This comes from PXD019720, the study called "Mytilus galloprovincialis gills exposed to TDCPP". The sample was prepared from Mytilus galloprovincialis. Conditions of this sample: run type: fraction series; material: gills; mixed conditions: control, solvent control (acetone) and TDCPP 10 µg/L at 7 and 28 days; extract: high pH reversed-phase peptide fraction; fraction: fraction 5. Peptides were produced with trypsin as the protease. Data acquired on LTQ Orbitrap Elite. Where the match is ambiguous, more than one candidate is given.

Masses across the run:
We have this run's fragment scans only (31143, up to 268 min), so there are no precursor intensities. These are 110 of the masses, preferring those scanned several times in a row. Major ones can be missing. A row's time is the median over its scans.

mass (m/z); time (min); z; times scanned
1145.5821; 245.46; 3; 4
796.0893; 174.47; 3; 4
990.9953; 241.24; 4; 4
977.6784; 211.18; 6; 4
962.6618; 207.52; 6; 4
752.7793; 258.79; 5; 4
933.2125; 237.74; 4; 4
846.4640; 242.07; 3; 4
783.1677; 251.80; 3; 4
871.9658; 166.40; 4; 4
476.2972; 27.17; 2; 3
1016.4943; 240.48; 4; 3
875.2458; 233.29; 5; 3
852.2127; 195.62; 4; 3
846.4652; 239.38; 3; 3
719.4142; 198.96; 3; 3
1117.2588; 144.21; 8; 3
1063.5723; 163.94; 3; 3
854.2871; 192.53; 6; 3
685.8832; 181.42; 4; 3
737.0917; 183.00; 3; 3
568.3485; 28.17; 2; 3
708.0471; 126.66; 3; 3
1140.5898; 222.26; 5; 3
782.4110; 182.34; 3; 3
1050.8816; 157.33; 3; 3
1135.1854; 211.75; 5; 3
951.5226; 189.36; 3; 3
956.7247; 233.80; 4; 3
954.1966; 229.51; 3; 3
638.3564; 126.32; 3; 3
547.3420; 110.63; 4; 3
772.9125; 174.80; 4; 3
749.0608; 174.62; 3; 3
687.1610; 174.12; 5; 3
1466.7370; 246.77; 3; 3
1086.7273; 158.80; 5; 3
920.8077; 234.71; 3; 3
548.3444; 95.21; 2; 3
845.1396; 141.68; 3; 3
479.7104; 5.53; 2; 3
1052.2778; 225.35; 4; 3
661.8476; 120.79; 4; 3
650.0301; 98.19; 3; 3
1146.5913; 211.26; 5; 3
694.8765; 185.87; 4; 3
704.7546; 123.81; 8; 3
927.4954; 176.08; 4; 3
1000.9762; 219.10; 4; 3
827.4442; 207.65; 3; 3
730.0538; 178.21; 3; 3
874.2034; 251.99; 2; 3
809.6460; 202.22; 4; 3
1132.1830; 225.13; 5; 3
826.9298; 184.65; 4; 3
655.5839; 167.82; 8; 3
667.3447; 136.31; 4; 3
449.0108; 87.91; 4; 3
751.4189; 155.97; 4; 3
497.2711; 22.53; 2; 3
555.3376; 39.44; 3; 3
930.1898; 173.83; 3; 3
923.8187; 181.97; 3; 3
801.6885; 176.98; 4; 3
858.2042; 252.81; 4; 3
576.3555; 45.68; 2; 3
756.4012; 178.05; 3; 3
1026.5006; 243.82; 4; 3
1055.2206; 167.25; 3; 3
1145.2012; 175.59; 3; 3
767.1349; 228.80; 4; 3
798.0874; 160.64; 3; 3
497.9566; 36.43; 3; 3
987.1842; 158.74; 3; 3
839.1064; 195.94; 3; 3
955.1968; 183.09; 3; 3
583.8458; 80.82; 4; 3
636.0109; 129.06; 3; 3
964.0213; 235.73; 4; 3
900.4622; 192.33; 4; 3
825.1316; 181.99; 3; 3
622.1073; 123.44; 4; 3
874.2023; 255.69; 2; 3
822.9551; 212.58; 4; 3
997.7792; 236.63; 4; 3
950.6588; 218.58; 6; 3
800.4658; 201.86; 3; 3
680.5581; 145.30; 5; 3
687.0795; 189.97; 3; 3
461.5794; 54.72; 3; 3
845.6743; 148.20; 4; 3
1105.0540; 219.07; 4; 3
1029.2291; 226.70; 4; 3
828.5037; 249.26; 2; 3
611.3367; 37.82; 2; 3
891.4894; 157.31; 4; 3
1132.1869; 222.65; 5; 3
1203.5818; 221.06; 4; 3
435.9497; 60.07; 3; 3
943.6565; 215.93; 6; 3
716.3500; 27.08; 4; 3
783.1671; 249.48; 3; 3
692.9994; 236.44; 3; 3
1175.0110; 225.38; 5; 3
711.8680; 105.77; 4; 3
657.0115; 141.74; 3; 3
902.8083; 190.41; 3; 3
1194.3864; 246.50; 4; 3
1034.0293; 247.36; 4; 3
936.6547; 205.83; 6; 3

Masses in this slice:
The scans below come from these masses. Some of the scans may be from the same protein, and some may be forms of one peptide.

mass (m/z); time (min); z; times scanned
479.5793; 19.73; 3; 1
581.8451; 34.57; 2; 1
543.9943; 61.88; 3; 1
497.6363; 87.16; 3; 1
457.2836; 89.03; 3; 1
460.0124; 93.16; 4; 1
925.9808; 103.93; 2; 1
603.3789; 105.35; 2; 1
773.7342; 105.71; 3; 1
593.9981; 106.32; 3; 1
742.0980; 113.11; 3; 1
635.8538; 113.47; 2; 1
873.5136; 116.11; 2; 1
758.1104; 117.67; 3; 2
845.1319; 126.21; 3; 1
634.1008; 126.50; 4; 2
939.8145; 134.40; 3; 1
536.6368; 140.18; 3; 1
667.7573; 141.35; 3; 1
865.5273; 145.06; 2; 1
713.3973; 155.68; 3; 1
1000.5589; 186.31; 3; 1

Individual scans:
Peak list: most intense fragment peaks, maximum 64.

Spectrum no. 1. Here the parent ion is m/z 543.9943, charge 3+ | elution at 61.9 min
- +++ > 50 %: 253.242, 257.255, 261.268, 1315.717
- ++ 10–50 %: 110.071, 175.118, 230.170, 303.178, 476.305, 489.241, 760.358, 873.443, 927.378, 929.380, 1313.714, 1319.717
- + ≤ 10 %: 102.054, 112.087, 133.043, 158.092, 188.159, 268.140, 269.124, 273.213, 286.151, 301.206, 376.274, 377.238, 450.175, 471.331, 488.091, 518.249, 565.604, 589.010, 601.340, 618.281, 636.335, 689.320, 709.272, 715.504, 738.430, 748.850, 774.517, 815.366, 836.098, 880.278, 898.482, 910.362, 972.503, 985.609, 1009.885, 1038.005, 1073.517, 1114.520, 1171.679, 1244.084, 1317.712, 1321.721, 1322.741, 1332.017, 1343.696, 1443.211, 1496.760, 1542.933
Explained peaks:
175.118 → y1
303.178 → y2
489.241 → y4
618.281 → y5
689.320 → y6
760.358 → y7
873.443 → y8
972.503 → y9
301.206 → b1
471.331 → b5^2+
158.092 → y1-NH3
286.151 → y2-NH3
273.213 → a1
102.054 → E immonium
112.087 → R-NH3 immonium
230.170 → tag ion
Leading candidate: (+229.16)-AK(+229.16)VIAAEGEQR (0.50); else (+229.16)-AK(+229.16)VLAAEGEQR (0.50)
Protein: Band 7 domain-containing protein (MGAL_10B022044, A0A8B6CWV3)

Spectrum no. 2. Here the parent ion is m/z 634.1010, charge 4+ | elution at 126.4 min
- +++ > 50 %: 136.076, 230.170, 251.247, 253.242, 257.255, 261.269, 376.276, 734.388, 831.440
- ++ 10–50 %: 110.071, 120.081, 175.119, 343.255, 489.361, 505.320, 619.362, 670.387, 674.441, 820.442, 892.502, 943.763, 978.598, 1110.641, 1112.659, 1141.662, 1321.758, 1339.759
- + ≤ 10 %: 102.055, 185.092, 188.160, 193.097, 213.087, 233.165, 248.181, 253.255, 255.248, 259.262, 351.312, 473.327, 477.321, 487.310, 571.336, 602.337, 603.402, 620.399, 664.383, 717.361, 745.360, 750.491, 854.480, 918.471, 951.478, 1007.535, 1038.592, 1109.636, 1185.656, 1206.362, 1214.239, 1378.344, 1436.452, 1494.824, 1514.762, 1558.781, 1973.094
Explained peaks:
376.276 → y1
505.320 → y2
619.362 → y3
734.388 → y4
831.440 → y5
918.471 → y6
750.491 → b2
978.598 → b4
1141.662 → b5
571.336 → b5^2+
1339.759 → b7
670.387 → b7^2+
487.310 → y2-H2O
602.337 → y3-NH3
717.361 → y4-NH3
1321.758 → b7-H2O
102.055 → E immonium
136.076 → Y immonium
230.170 → tag ion
Leading candidate: (+229.16)-YK(+229.16)VEYPTLYSPDNEK(+229.16) (0.99)
Protein: Glutathione S-transferase 3, mitochondrial (MGAL_10B073118, A0A8B6FZP1)

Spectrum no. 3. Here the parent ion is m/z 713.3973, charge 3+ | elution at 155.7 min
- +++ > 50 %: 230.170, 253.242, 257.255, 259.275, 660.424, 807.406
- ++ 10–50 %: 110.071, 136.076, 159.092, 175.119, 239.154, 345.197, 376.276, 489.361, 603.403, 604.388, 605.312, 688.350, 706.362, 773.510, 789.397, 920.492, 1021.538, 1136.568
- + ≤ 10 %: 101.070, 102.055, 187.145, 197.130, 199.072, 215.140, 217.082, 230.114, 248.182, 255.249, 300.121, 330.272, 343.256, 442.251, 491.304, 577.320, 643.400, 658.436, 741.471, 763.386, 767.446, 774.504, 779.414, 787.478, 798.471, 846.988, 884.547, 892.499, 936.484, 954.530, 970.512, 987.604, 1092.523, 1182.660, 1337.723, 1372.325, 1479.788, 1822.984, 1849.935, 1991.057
Explained peaks:
376.276 → y1
489.361 → y2
603.403 → y3
660.424 → y4
773.510 → y5
767.446 → y12^2+
345.197 → b1
442.251 → b2
605.312 → b3
706.362 → b4
807.406 → b5
920.492 → b6
1021.538 → b7
1136.568 → b8
643.400 → y4-NH3
884.547 → y6-NH3
688.350 → b4-H2O
789.397 → b5-H2O
577.320 → a3
779.414 → a5
892.499 → a6
187.145 → int TL-CO
197.130 → int TL-H2O
199.072 → int TD-H2O
215.140 → int TL
217.082 → int TD
230.114 → int TQ
101.070 → Q immonium
136.076 → Y immonium
230.170 → tag ion
Leading candidate: (+229.16)-DPYTTLTDTQIGNLK(+229.16) (0.99)
Protein: Uncharacterized protein (MGAL_10B091031, A0A8B6BW23)

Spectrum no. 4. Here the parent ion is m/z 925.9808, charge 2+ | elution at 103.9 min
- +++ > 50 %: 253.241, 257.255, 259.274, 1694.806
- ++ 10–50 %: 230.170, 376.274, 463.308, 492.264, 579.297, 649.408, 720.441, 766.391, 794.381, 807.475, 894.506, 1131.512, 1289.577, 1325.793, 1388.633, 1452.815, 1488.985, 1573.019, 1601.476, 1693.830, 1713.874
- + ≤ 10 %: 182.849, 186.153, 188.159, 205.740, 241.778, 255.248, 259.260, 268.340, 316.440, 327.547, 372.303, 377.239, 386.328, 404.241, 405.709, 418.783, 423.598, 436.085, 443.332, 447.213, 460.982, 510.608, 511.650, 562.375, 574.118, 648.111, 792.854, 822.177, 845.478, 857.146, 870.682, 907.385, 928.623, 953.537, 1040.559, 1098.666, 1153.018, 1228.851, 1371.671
Explained peaks:
376.274 → y1
463.308 → y2
562.375 → y3
649.408 → y4
720.441 → y5
807.475 → y6
404.241 → y6^2+
894.506 → y7
377.239 → b1
492.264 → b2
579.297 → b3
794.381 → b5
1131.512 → b8
1289.577 → b10
1388.633 → b11
766.391 → a5
230.170 → tag ion
Leading candidate: (+229.16)-FDSNTYSSASVSK(+229.16) (0.99)
Protein: a variant or close relative of Metalloendopeptidase (MGAL_10B089820, A0A8B6E910)

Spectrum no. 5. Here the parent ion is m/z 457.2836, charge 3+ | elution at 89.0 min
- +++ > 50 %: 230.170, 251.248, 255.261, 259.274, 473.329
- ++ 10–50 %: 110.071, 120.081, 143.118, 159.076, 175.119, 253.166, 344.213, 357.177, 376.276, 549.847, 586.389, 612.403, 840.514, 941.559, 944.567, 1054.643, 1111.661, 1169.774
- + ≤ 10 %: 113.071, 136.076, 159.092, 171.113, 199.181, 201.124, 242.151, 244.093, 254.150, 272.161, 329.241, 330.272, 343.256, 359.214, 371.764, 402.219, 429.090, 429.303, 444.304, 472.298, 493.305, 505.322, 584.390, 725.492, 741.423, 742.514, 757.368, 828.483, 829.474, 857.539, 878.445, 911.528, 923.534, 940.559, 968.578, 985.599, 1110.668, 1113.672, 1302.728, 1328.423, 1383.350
Explained peaks:
376.276 → y1
473.329 → y2
742.514 → y4
371.764 → y4^2+
857.539 → y5
985.599 → y6
493.305 → y6^2+
549.847 → y7^2+
159.076 → b2
272.161 → b3
741.423 → b7
612.403 → y3-NH3
725.492 → y4-NH3
840.514 → y5-NH3
968.578 → y6-NH3
254.150 → b3-H2O
357.177 → int LQD
230.170 → tag ion
Leading candidate: TGILQDIRPK(+229.16) (0.99)
Protein: Uncharacterized protein (MGAL_10B091031, A0A8B6BW23)

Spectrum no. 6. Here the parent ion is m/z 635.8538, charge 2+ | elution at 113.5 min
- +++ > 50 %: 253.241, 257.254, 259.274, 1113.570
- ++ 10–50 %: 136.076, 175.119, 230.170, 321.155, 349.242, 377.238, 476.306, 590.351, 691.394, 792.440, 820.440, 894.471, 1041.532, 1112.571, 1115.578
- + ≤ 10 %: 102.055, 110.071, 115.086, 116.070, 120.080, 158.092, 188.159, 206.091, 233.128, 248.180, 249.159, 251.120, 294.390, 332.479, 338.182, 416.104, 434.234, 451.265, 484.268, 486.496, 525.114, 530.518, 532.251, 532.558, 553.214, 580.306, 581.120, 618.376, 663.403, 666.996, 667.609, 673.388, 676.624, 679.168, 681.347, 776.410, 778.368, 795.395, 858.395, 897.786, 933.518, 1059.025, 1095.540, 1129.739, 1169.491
Explained peaks:
175.119 → y1
338.182 → y2
451.265 → y3
580.306 → y4
681.347 → y5
795.395 → y6
894.471 → y7
377.238 → b1
476.306 → b2
590.351 → b3
691.394 → b4
820.440 → b5
933.518 → b6
158.092 → y1-NH3
321.155 → y2-NH3
434.234 → y3-NH3
778.368 → y6-NH3
673.388 → b4-H2O
349.242 → a1
663.403 → a4
792.440 → a5
102.055 → E immonium
120.080 → F immonium
136.076 → Y immonium
230.170 → tag ion
Leading candidate: (+229.16)-FVNTELYR (0.99)
Protein: Uncharacterized protein (MGAL_10B091031, A0A8B6BW23)

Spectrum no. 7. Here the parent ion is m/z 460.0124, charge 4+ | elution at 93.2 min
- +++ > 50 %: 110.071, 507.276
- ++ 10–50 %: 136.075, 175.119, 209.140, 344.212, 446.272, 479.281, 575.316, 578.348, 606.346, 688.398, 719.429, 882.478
Explained peaks:
175.119 → y1
446.272 → y4
575.316 → y5
688.398 → y6
882.478 → y8
344.212 → b2
507.276 → b3
606.346 → b4
719.429 → b5
479.281 → a3
578.348 → a4
110.071 → H immonium
136.075 → Y immonium
Leading candidate: (+229.16)-GGYVLHVGHIEGTLR (0.99)
Protein: Alanine--tRNA ligase (MGAL_10B044432, A0A8B6C9A5)

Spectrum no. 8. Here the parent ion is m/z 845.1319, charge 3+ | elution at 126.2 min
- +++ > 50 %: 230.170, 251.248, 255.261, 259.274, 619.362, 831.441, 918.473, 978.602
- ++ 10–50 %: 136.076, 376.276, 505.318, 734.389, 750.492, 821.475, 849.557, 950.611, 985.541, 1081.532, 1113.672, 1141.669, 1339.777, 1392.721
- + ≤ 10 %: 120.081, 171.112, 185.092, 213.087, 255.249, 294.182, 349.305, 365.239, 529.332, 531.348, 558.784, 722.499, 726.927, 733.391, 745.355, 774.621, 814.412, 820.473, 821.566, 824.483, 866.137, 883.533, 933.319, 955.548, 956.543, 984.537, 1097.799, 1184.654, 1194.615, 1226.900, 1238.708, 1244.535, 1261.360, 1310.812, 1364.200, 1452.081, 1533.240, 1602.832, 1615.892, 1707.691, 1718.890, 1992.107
The same neutral mass as scan 2, in a different charge state and at about the same time. Shared peaks include scan 2's b5, b7, y1, y2, y3, y4, y5 and y6.
Explained peaks:
376.276 → y1
505.318 → y2
619.362 → y3
734.389 → y4
831.441 → y5
918.473 → y6
1081.532 → y7
1194.615 → y8
1392.721 → y10
750.492 → b2
849.557 → b3
978.602 → b4
1141.669 → b5
1238.708 → b6
1339.777 → b7
726.927 → b8^2+
814.412 → y5-NH3
365.239 → a1
722.499 → a2
821.566 → a3
950.611 → a4
1113.672 → a5
185.092 → int SP
213.087 → int PD
136.076 → Y immonium
230.170 → tag ion
Leading candidate: (+229.16)-YK(+229.16)VEYPTLYSPDNEK(+229.16) (0.99)
Protein: Glutathione S-transferase 3, mitochondrial (MGAL_10B073118, A0A8B6FZP1)

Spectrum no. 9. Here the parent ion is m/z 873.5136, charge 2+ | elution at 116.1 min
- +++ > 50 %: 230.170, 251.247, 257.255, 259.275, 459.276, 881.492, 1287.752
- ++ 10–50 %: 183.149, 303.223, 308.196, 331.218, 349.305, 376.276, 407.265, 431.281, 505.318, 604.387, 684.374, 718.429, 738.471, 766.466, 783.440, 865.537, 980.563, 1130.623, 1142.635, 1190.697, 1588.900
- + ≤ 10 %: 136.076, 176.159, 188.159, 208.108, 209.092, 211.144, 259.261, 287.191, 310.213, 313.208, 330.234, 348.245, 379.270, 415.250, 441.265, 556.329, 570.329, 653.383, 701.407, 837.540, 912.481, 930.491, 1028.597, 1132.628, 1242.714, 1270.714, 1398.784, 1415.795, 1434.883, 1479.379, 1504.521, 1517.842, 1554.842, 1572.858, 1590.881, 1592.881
Explained peaks:
376.276 → y1
505.318 → y2
604.387 → y3
718.429 → y4
881.492 → y5
980.563 → y6
1190.697 → y8
1287.752 → y9
331.218 → b1
459.276 → b2
556.329 → b3
653.383 → b4
766.466 → b5
865.537 → b6
1028.597 → b7
1142.635 → b8
701.407 → y4-NH3
1270.714 → y9-NH3
1398.784 → y10-NH3
441.265 → b2-H2O
303.223 → a1
431.281 → a2
738.471 → a5
837.540 → a6
183.149 → int PI-CO
211.144 → int PI
308.196 → int PPI
310.213 → int PIV
407.265 → int PPIV
570.329 → int PPIVY
684.374 → int PPIVYN
136.076 → Y immonium
230.170 → tag ion
Leading candidate: (+229.16)-TQPPIVYNVEK(+229.16) (0.99)
Protein: CD80-like immunoglobulin C2-set domain-containing protein (MGAL_10B046992, A0A8B6GVE1)

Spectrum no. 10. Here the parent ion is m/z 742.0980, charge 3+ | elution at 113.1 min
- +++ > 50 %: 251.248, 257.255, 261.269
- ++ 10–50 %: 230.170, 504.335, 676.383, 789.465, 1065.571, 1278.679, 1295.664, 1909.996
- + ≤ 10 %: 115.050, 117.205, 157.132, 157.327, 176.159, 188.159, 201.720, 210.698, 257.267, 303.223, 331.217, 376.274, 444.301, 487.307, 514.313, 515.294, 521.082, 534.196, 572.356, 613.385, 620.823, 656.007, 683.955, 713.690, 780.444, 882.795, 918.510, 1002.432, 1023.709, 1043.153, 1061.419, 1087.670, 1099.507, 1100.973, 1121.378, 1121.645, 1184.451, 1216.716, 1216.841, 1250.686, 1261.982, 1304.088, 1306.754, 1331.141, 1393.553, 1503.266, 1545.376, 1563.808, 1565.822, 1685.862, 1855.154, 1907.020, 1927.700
Explained peaks:
376.274 → y1
504.335 → y2
676.383 → y4
789.465 → y5
918.510 → y6
1065.571 → y7
1295.664 → y9
331.217 → b1
444.301 → b2
572.356 → b3
1306.754 → b7
487.307 → y2-NH3
303.223 → a1
230.170 → tag ion
Leading candidate: (+229.16)-TIQK(+229.16)TEFEIGDQK(+229.16) (0.99)
Protein: CD80-like immunoglobulin C2-set domain-containing protein (MGAL_10B046992, A0A8B6GVE1)

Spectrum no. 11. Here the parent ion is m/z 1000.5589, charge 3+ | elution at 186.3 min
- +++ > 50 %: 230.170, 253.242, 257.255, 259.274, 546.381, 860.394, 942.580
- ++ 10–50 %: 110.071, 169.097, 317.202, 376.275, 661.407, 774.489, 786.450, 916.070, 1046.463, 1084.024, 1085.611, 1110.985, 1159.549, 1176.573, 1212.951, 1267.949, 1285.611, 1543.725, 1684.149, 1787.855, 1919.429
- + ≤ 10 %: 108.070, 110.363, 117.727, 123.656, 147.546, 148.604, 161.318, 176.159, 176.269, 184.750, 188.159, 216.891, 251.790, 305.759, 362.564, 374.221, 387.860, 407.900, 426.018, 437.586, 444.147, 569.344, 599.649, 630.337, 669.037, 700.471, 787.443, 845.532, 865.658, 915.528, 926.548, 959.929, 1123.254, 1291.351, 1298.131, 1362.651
Explained peaks:
376.275 → y1
546.381 → y3
661.407 → y4
774.489 → y5
845.532 → y6
942.580 → y7
317.202 → b1
374.221 → b2
630.337 → b5
860.394 → b7
1046.463 → b8
1159.549 → b9
230.170 → tag ion
Leading candidate: (+229.16)-SGAQGDDWIK(+229.16)AEIDIPAIN(+0.98)GLK(+229.16) (0.99)
Protein: Metalloendopeptidase (MGAL_10B089820, A0A8B6E910)

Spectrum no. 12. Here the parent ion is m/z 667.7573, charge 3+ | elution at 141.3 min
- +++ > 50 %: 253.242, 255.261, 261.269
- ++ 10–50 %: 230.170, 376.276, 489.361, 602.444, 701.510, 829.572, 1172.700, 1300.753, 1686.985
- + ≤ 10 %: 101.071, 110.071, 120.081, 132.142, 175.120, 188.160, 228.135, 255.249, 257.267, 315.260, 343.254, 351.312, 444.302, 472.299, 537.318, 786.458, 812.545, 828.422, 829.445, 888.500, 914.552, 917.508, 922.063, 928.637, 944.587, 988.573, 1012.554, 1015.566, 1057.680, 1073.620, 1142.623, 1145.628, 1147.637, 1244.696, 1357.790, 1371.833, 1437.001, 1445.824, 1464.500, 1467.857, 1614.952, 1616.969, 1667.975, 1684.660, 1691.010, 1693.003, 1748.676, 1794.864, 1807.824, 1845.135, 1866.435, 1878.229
Explained peaks:
376.276 → y1
489.361 → y2
602.444 → y3
701.510 → y4
829.572 → y5
928.637 → y6
1057.680 → y7
343.254 → b1
472.299 → b2
944.587 → b4
1073.620 → b5
537.318 → b5^2+
1172.700 → b6
1300.753 → b7
812.545 → y5-NH3
315.260 → a1
444.302 → a2
101.071 → Q immonium
230.170 → tag ion
Leading candidate: (+229.16)-LEK(+229.16)DEVQVLLK(+229.16) (0.99)
Protein: Uncharacterized protein (MGAL_10B072073, A0A8B6EVW3)

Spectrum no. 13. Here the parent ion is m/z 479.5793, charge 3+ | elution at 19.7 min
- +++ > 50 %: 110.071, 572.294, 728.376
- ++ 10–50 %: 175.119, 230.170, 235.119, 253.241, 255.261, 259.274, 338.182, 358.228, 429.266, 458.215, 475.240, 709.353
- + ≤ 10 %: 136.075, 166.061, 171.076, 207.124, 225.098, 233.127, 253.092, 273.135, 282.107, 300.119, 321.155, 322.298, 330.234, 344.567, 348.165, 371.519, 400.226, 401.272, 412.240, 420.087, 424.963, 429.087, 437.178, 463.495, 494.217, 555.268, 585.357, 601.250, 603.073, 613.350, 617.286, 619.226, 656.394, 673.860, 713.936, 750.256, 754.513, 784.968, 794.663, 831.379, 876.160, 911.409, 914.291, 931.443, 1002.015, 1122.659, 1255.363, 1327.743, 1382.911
Explained peaks:
175.119 → y1
338.182 → y2
475.240 → y3
572.294 → y4
709.353 → y5
911.409 → y7
358.228 → b1
429.266 → b2
613.350 → b4
728.376 → b5
321.155 → y2-NH3
458.215 → y3-NH3
555.268 → y4-NH3
412.240 → b2-NH3
330.234 → a1
401.272 → a2
585.357 → a4
207.124 → int HP-CO
225.098 → int DH-CO
235.119 → int HP
253.092 → int DH
282.107 → int PSD-H2O
300.119 → int PSD
437.178 → int PSDH
110.071 → H immonium
136.075 → Y immonium
230.170 → tag ion
Leading candidate: (+229.16)-QAPSDHPHYR (0.99)
Protein: Histone H1/5 (MGAL_10B007301, A0A8B6ETA9)

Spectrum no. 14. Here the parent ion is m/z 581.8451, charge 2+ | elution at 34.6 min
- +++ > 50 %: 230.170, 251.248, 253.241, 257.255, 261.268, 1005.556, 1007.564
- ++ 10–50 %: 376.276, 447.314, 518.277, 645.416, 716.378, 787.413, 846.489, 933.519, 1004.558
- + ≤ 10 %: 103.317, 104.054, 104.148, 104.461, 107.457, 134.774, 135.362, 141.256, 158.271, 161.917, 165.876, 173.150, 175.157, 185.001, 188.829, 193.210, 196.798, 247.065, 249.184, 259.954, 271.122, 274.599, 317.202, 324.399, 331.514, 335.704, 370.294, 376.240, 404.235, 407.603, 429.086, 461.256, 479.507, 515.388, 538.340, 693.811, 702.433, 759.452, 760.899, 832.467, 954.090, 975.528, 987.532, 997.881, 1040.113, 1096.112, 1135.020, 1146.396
Explained peaks:
376.276 → y1
447.314 → y2
645.416 → y4
702.433 → y5
759.452 → y6
846.489 → y7
317.202 → b1
404.235 → b2
461.256 → b3
518.277 → b4
716.378 → b6
787.413 → b7
376.240 → a2
230.170 → tag ion
Leading candidate: (+229.16)-SSGGPTAK(+229.16) (0.90)
Protein: ATP-dependent (S)-NAD(P)H-hydrate dehydratase (MGAL_10B024099, A0A8B6GZX8)

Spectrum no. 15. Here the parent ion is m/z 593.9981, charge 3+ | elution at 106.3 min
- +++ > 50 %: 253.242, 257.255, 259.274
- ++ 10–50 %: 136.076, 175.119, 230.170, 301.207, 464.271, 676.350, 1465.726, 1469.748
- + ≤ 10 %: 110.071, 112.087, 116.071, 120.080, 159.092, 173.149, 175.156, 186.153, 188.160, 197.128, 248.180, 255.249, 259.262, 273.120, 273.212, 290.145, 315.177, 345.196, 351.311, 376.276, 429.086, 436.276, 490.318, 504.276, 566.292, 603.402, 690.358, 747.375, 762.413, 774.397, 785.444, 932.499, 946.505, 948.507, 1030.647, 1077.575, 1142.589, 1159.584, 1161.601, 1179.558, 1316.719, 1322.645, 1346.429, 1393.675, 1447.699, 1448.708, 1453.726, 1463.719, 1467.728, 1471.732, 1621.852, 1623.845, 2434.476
Explained peaks:
175.119 → y1
290.145 → y2
504.276 → y4
690.358 → y5
747.375 → y6
1316.719 → y9
301.207 → b1
464.271 → b2
676.350 → b4
273.120 → y2-NH3
273.212 → a1
436.276 → a2
112.087 → R-NH3 immonium
136.076 → Y immonium
159.092 → W immonium
230.170 → tag ion
Leading candidate: (+229.16)-AYPDK(+229.16)GWTLDR (0.99)
Protein: Uncharacterized protein (MGAL_10B091031, A0A8B6BW23)

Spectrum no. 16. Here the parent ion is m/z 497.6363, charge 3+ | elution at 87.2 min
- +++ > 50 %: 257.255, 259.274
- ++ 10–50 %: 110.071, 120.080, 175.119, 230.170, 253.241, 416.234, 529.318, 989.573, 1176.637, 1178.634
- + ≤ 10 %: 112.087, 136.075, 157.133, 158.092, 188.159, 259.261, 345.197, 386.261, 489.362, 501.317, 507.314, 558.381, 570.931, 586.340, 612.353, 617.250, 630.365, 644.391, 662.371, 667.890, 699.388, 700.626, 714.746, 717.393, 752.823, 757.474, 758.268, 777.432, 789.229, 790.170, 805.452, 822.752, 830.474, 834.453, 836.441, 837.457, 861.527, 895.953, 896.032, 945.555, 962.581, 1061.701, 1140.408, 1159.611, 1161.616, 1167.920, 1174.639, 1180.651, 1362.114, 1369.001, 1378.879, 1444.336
Explained peaks:
175.119 → y1
861.527 → y5
962.581 → y6
345.197 → b1
416.234 → b2
529.318 → b3
630.365 → b4
717.393 → b5
830.474 → b6
158.092 → y1-NH3
644.391 → y3-NH3
757.474 → y4-NH3
945.555 → y6-NH3
612.353 → b4-H2O
699.388 → b5-H2O
501.317 → a3
558.381 → int SLK(+229.16)
112.087 → R-NH3 immonium
230.170 → tag ion
Leading candidate: (+229.16)-DALTSLK(+229.16)ER (0.99)
Protein: Histone H1/5 (MGAL_10B007301, A0A8B6ETA9)

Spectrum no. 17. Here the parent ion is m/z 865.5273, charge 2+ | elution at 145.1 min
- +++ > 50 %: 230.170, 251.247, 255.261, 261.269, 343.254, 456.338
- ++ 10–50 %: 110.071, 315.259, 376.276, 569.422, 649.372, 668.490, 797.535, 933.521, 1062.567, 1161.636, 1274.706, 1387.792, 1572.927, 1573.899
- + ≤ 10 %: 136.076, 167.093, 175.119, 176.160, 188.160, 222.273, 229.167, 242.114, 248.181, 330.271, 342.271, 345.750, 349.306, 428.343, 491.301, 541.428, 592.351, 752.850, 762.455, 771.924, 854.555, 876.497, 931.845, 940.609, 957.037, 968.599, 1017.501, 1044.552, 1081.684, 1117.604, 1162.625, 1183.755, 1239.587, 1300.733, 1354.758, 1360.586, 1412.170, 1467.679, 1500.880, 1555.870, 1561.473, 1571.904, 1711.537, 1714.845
Explained peaks:
376.276 → y1
491.301 → y2
592.351 → y3
649.372 → y4
762.455 → y5
876.497 → y6
933.521 → y7
1062.567 → y8
1161.636 → y9
1274.706 → y10
1387.792 → y11
343.254 → b1
456.338 → b2
569.422 → b3
668.490 → b4
797.535 → b5
854.555 → b6
968.599 → b7
1081.684 → b8
1044.552 → y8-H2O
315.259 → a1
428.343 → a2
541.428 → a3
940.609 → a7
230.170 → tag ion
Leading candidate: (+229.16)-IIIVEGNIGTDK(+229.16) (0.99)
Protein: NADH dehydrogenase (Ubiquinone) 1 alpha subcomplex subunit 10 (MGAL_10B001464, A0A8B6EMD6)

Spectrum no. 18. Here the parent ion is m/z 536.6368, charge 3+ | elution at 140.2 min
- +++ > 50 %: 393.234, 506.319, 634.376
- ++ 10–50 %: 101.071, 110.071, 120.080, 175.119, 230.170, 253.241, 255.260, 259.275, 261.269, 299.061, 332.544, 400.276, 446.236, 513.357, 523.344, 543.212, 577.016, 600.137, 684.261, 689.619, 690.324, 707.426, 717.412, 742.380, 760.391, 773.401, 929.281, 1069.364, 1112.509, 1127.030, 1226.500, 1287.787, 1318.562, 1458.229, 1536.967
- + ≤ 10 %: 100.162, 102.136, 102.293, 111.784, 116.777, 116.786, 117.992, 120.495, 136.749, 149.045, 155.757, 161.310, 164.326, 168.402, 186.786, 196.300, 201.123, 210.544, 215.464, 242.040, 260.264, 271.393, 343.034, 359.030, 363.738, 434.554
Explained peaks:
175.119 → y1
446.236 → y4
760.391 → y7
393.234 → b1
506.319 → b2
634.376 → b3
742.380 → y7-H2O
717.412 → b4-H2O
101.071 → Q immonium
230.170 → tag ion
Leading candidate: (+229.16)-YLQTLNSIAAER (0.98)
Protein: Band 7 domain-containing protein (MGAL_10B022044, A0A8B6CWV3)

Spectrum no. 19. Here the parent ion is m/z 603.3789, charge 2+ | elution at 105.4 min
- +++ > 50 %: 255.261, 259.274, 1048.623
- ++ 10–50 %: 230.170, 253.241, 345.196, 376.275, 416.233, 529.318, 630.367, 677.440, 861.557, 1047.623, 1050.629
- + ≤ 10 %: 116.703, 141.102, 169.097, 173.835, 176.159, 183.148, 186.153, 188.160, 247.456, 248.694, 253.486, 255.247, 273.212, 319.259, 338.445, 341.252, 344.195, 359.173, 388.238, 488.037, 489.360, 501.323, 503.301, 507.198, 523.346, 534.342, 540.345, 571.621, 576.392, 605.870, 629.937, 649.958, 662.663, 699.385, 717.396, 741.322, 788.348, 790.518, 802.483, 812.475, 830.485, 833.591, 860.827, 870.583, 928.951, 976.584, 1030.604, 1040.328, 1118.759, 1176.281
Relative to scan 16, the neutral mass is about 285.14 Da lighter. The peaks in common include that scan's b1, b2, b3, b4, b5 and b6. Moved by the same mass: that scan's y5 to 576.392 (y3 here), y6 to 677.440 (y4 here).
Explained peaks:
376.275 → y1
489.360 → y2
576.392 → y3
677.440 → y4
790.518 → y5
861.557 → y6
345.196 → b1
416.233 → b2
529.318 → b3
630.367 → b4
717.396 → b5
830.485 → b6
699.385 → b5-H2O
812.475 → b6-H2O
388.238 → a2
501.323 → a3
802.483 → a6
230.170 → tag ion
Leading candidate: (+229.16)-DALTSLK(+229.16) (0.99)
Protein: Histone H1/5 (MGAL_10B007301, A0A8B6ETA9)

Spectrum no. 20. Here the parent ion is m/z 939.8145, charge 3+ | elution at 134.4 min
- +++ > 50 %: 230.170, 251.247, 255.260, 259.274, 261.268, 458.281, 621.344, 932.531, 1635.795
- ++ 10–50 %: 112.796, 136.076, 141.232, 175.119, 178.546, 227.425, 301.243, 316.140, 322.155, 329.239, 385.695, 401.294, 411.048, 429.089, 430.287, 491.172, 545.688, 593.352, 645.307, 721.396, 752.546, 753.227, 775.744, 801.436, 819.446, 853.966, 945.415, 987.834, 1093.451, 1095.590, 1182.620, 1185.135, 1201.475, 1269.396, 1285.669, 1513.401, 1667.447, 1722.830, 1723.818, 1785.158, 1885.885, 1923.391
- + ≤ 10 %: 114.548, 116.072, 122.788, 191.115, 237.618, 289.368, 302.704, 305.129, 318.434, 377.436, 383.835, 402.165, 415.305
Explained peaks:
175.119 → y1
1635.795 → y11
1722.830 → y12
1885.885 → y13
329.239 → b1
458.281 → b2
621.344 → b3
819.446 → b5
932.531 → b6
1095.590 → b7
1182.620 → b8
801.436 → b5-H2O
301.243 → a1
430.287 → a2
593.352 → a3
136.076 → Y immonium
230.170 → tag ion
Leading candidate: (+229.16)-VEYPTLYSPDNEK(+229.16)FNC(+57.02)VQR (0.90)
Protein: Glutathione S-transferase 3, mitochondrial (MGAL_10B073118, A0A8B6FZP1)

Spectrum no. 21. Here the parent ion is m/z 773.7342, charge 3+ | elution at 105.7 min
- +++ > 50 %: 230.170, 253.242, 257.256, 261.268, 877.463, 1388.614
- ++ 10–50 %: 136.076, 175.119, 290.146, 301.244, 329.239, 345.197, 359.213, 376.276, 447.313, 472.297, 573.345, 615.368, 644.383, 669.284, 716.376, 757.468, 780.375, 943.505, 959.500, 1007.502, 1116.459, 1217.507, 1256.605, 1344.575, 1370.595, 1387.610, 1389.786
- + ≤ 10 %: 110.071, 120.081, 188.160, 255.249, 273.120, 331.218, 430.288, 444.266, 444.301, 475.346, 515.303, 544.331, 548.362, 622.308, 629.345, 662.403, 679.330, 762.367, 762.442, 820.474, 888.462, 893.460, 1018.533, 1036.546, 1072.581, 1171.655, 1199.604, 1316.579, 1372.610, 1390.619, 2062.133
Explained peaks:
376.276 → y1
447.313 → y2
548.362 → y3
662.403 → y4
820.474 → y6
1036.546 → y8
1199.604 → y9
622.308 → b4
679.330 → b5
780.375 → b6
893.460 → b7
1007.502 → b8
430.288 → y2-NH3
1018.533 → y8-H2O
716.376 → b6-CH4SO
762.367 → b6-H2O
943.505 → b8-CH4SO
136.076 → Y immonium
230.170 → tag ion
Leading candidate: (+229.16)-GSTM(+15.99)GTLNIYSEGTNTAK(+229.16) (0.99)
Protein: Metalloendopeptidase (MGAL_10B089820, A0A8B6E910)

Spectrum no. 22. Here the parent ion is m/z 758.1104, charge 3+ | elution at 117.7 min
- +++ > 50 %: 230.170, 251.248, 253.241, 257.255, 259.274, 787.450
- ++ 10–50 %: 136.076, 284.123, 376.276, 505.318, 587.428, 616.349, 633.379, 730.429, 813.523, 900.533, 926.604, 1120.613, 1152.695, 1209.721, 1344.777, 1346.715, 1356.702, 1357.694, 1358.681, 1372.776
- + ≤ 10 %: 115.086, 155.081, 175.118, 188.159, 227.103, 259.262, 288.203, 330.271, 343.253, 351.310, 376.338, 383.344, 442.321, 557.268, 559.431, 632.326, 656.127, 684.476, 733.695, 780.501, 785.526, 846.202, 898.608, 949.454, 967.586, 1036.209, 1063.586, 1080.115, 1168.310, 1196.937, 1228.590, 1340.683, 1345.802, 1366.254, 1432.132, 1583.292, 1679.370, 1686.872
Explained peaks:
376.276 → y1
505.318 → y2
633.379 → y3
730.429 → y4
787.450 → y5
900.533 → y6
1063.586 → y7
1120.613 → y8
1346.715 → y10
587.428 → b1
684.476 → b2
813.523 → b3
926.604 → b4
1152.695 → b6
1209.721 → b7
1372.776 → b8
616.349 → y3-NH3
559.431 → a1
785.526 → a3
898.608 → a4
155.081 → int GP
227.103 → int PE
284.123 → int PEG
136.076 → Y immonium
230.170 → tag ion
Leading candidate: (+229.16)-K(+229.16)PELPEGYLGPQEK(+229.16) (0.99)
Protein: LKD-rich protein-1 (A0A0K0YB29)

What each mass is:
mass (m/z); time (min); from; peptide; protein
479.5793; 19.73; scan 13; (+229.16)-QAPSDHPHYR; Histone H1/5 (A0A8B6ETA9)
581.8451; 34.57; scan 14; (+229.16)-SSGGPTAK(+229.16); ATP-dependent (S)-NAD(P)H-hydrate dehydratase (A0A8B6GZX8)
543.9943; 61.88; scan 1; (+229.16)-AK(+229.16)VIAAEGEQR (I or L uncertain); Band 7 domain-containing protein (A0A8B6CWV3)
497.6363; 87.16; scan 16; (+229.16)-DALTSLK(+229.16)ER; Histone H1/5 (A0A8B6ETA9)
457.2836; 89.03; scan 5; TGILQDIRPK(+229.16); Uncharacterized protein (A0A8B6BW23)
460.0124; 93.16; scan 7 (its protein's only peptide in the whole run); (+229.16)-GGYVLHVGHIEGTLR; Alanine--tRNA ligase (A0A8B6C9A5) (rests on one peptide)
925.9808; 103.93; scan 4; (+229.16)-FDSNTYSSASVSK(+229.16); a variant or close relative of Metalloendopeptidase (A0A8B6E910)
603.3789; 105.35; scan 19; (+229.16)-DALTSLK(+229.16); Histone H1/5 (A0A8B6ETA9)
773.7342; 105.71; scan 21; (+229.16)-GSTM(+15.99)GTLNIYSEGTNTAK(+229.16); Metalloendopeptidase (A0A8B6E910)
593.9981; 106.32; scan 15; (+229.16)-AYPDK(+229.16)GWTLDR; Uncharacterized protein (A0A8B6BW23)
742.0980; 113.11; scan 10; (+229.16)-TIQK(+229.16)TEFEIGDQK(+229.16); CD80-like immunoglobulin C2-set domain-containing protein (A0A8B6GVE1)
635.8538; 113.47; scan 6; (+229.16)-FVNTELYR; Uncharacterized protein (A0A8B6BW23)
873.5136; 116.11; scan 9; (+229.16)-TQPPIVYNVEK(+229.16); CD80-like immunoglobulin C2-set domain-containing protein (A0A8B6GVE1)
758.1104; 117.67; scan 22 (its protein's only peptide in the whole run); (+229.16)-K(+229.16)PELPEGYLGPQEK(+229.16); LKD-rich protein-1 (A0A0K0YB29) (rests on one peptide)
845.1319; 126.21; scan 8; (+229.16)-YK(+229.16)VEYPTLYSPDNEK(+229.16); Glutathione S-transferase 3, mitochondrial (A0A8B6FZP1)
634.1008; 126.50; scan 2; (+229.16)-YK(+229.16)VEYPTLYSPDNEK(+229.16); Glutathione S-transferase 3, mitochondrial (A0A8B6FZP1)
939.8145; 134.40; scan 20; (+229.16)-VEYPTLYSPDNEK(+229.16)FNC(+57.02)VQR; Glutathione S-transferase 3, mitochondrial (A0A8B6FZP1)
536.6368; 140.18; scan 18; (+229.16)-YLQTLNSIAAER; Band 7 domain-containing protein (A0A8B6CWV3)
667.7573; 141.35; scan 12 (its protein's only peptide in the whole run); (+229.16)-LEK(+229.16)DEVQVLLK(+229.16); Uncharacterized protein (A0A8B6EVW3) (rests on one peptide)
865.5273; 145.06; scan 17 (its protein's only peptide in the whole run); (+229.16)-IIIVEGNIGTDK(+229.16); NADH dehydrogenase (Ubiquinone) 1 alpha subcomplex subunit 10 (A0A8B6EMD6) (rests on one peptide)
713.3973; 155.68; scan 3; (+229.16)-DPYTTLTDTQIGNLK(+229.16); Uncharacterized protein (A0A8B6BW23)
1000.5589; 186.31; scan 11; (+229.16)-SGAQGDDWIK(+229.16)AEIDIPAIN(+0.98)GLK(+229.16); Metalloendopeptidase (A0A8B6E910)

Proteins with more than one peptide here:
- Scans 1 and 18: 2 peptides of Band 7 domain-containing protein (MGAL_10B022044, A0A8B6CWV3). These scans cover residues 204-214 and 237-248 of its 267 residues.
- Scans 2, 8 and 20: 2 peptides of Glutathione S-transferase 3, mitochondrial (MGAL_10B073118, A0A8B6FZP1). These scans cover residues 39-59 of its 145 residues.
- Scans 3, 5, 6 and 15: 4 peptides of Uncharacterized protein (MGAL_10B091031, A0A8B6BW23). These scans cover residues 17-31, 46-56, 122-129 and 171-180 of its 247 residues.
- Scans 4, 11 and 21: 3 peptides of Metalloendopeptidase (MGAL_10B089820, A0A8B6E910) or of its close relatives.
- Scans 9 and 10: 2 peptides of CD80-like immunoglobulin C2-set domain-containing protein (MGAL_10B046992, A0A8B6GVE1). These scans cover residues 138-150 and 206-216 of its 387 residues.
- Scans 13, 16 and 19: 3 peptides of Histone H1/5 (MGAL_10B007301, A0A8B6ETA9). These scans cover residues 48-57 and 62-70 of its 204 residues.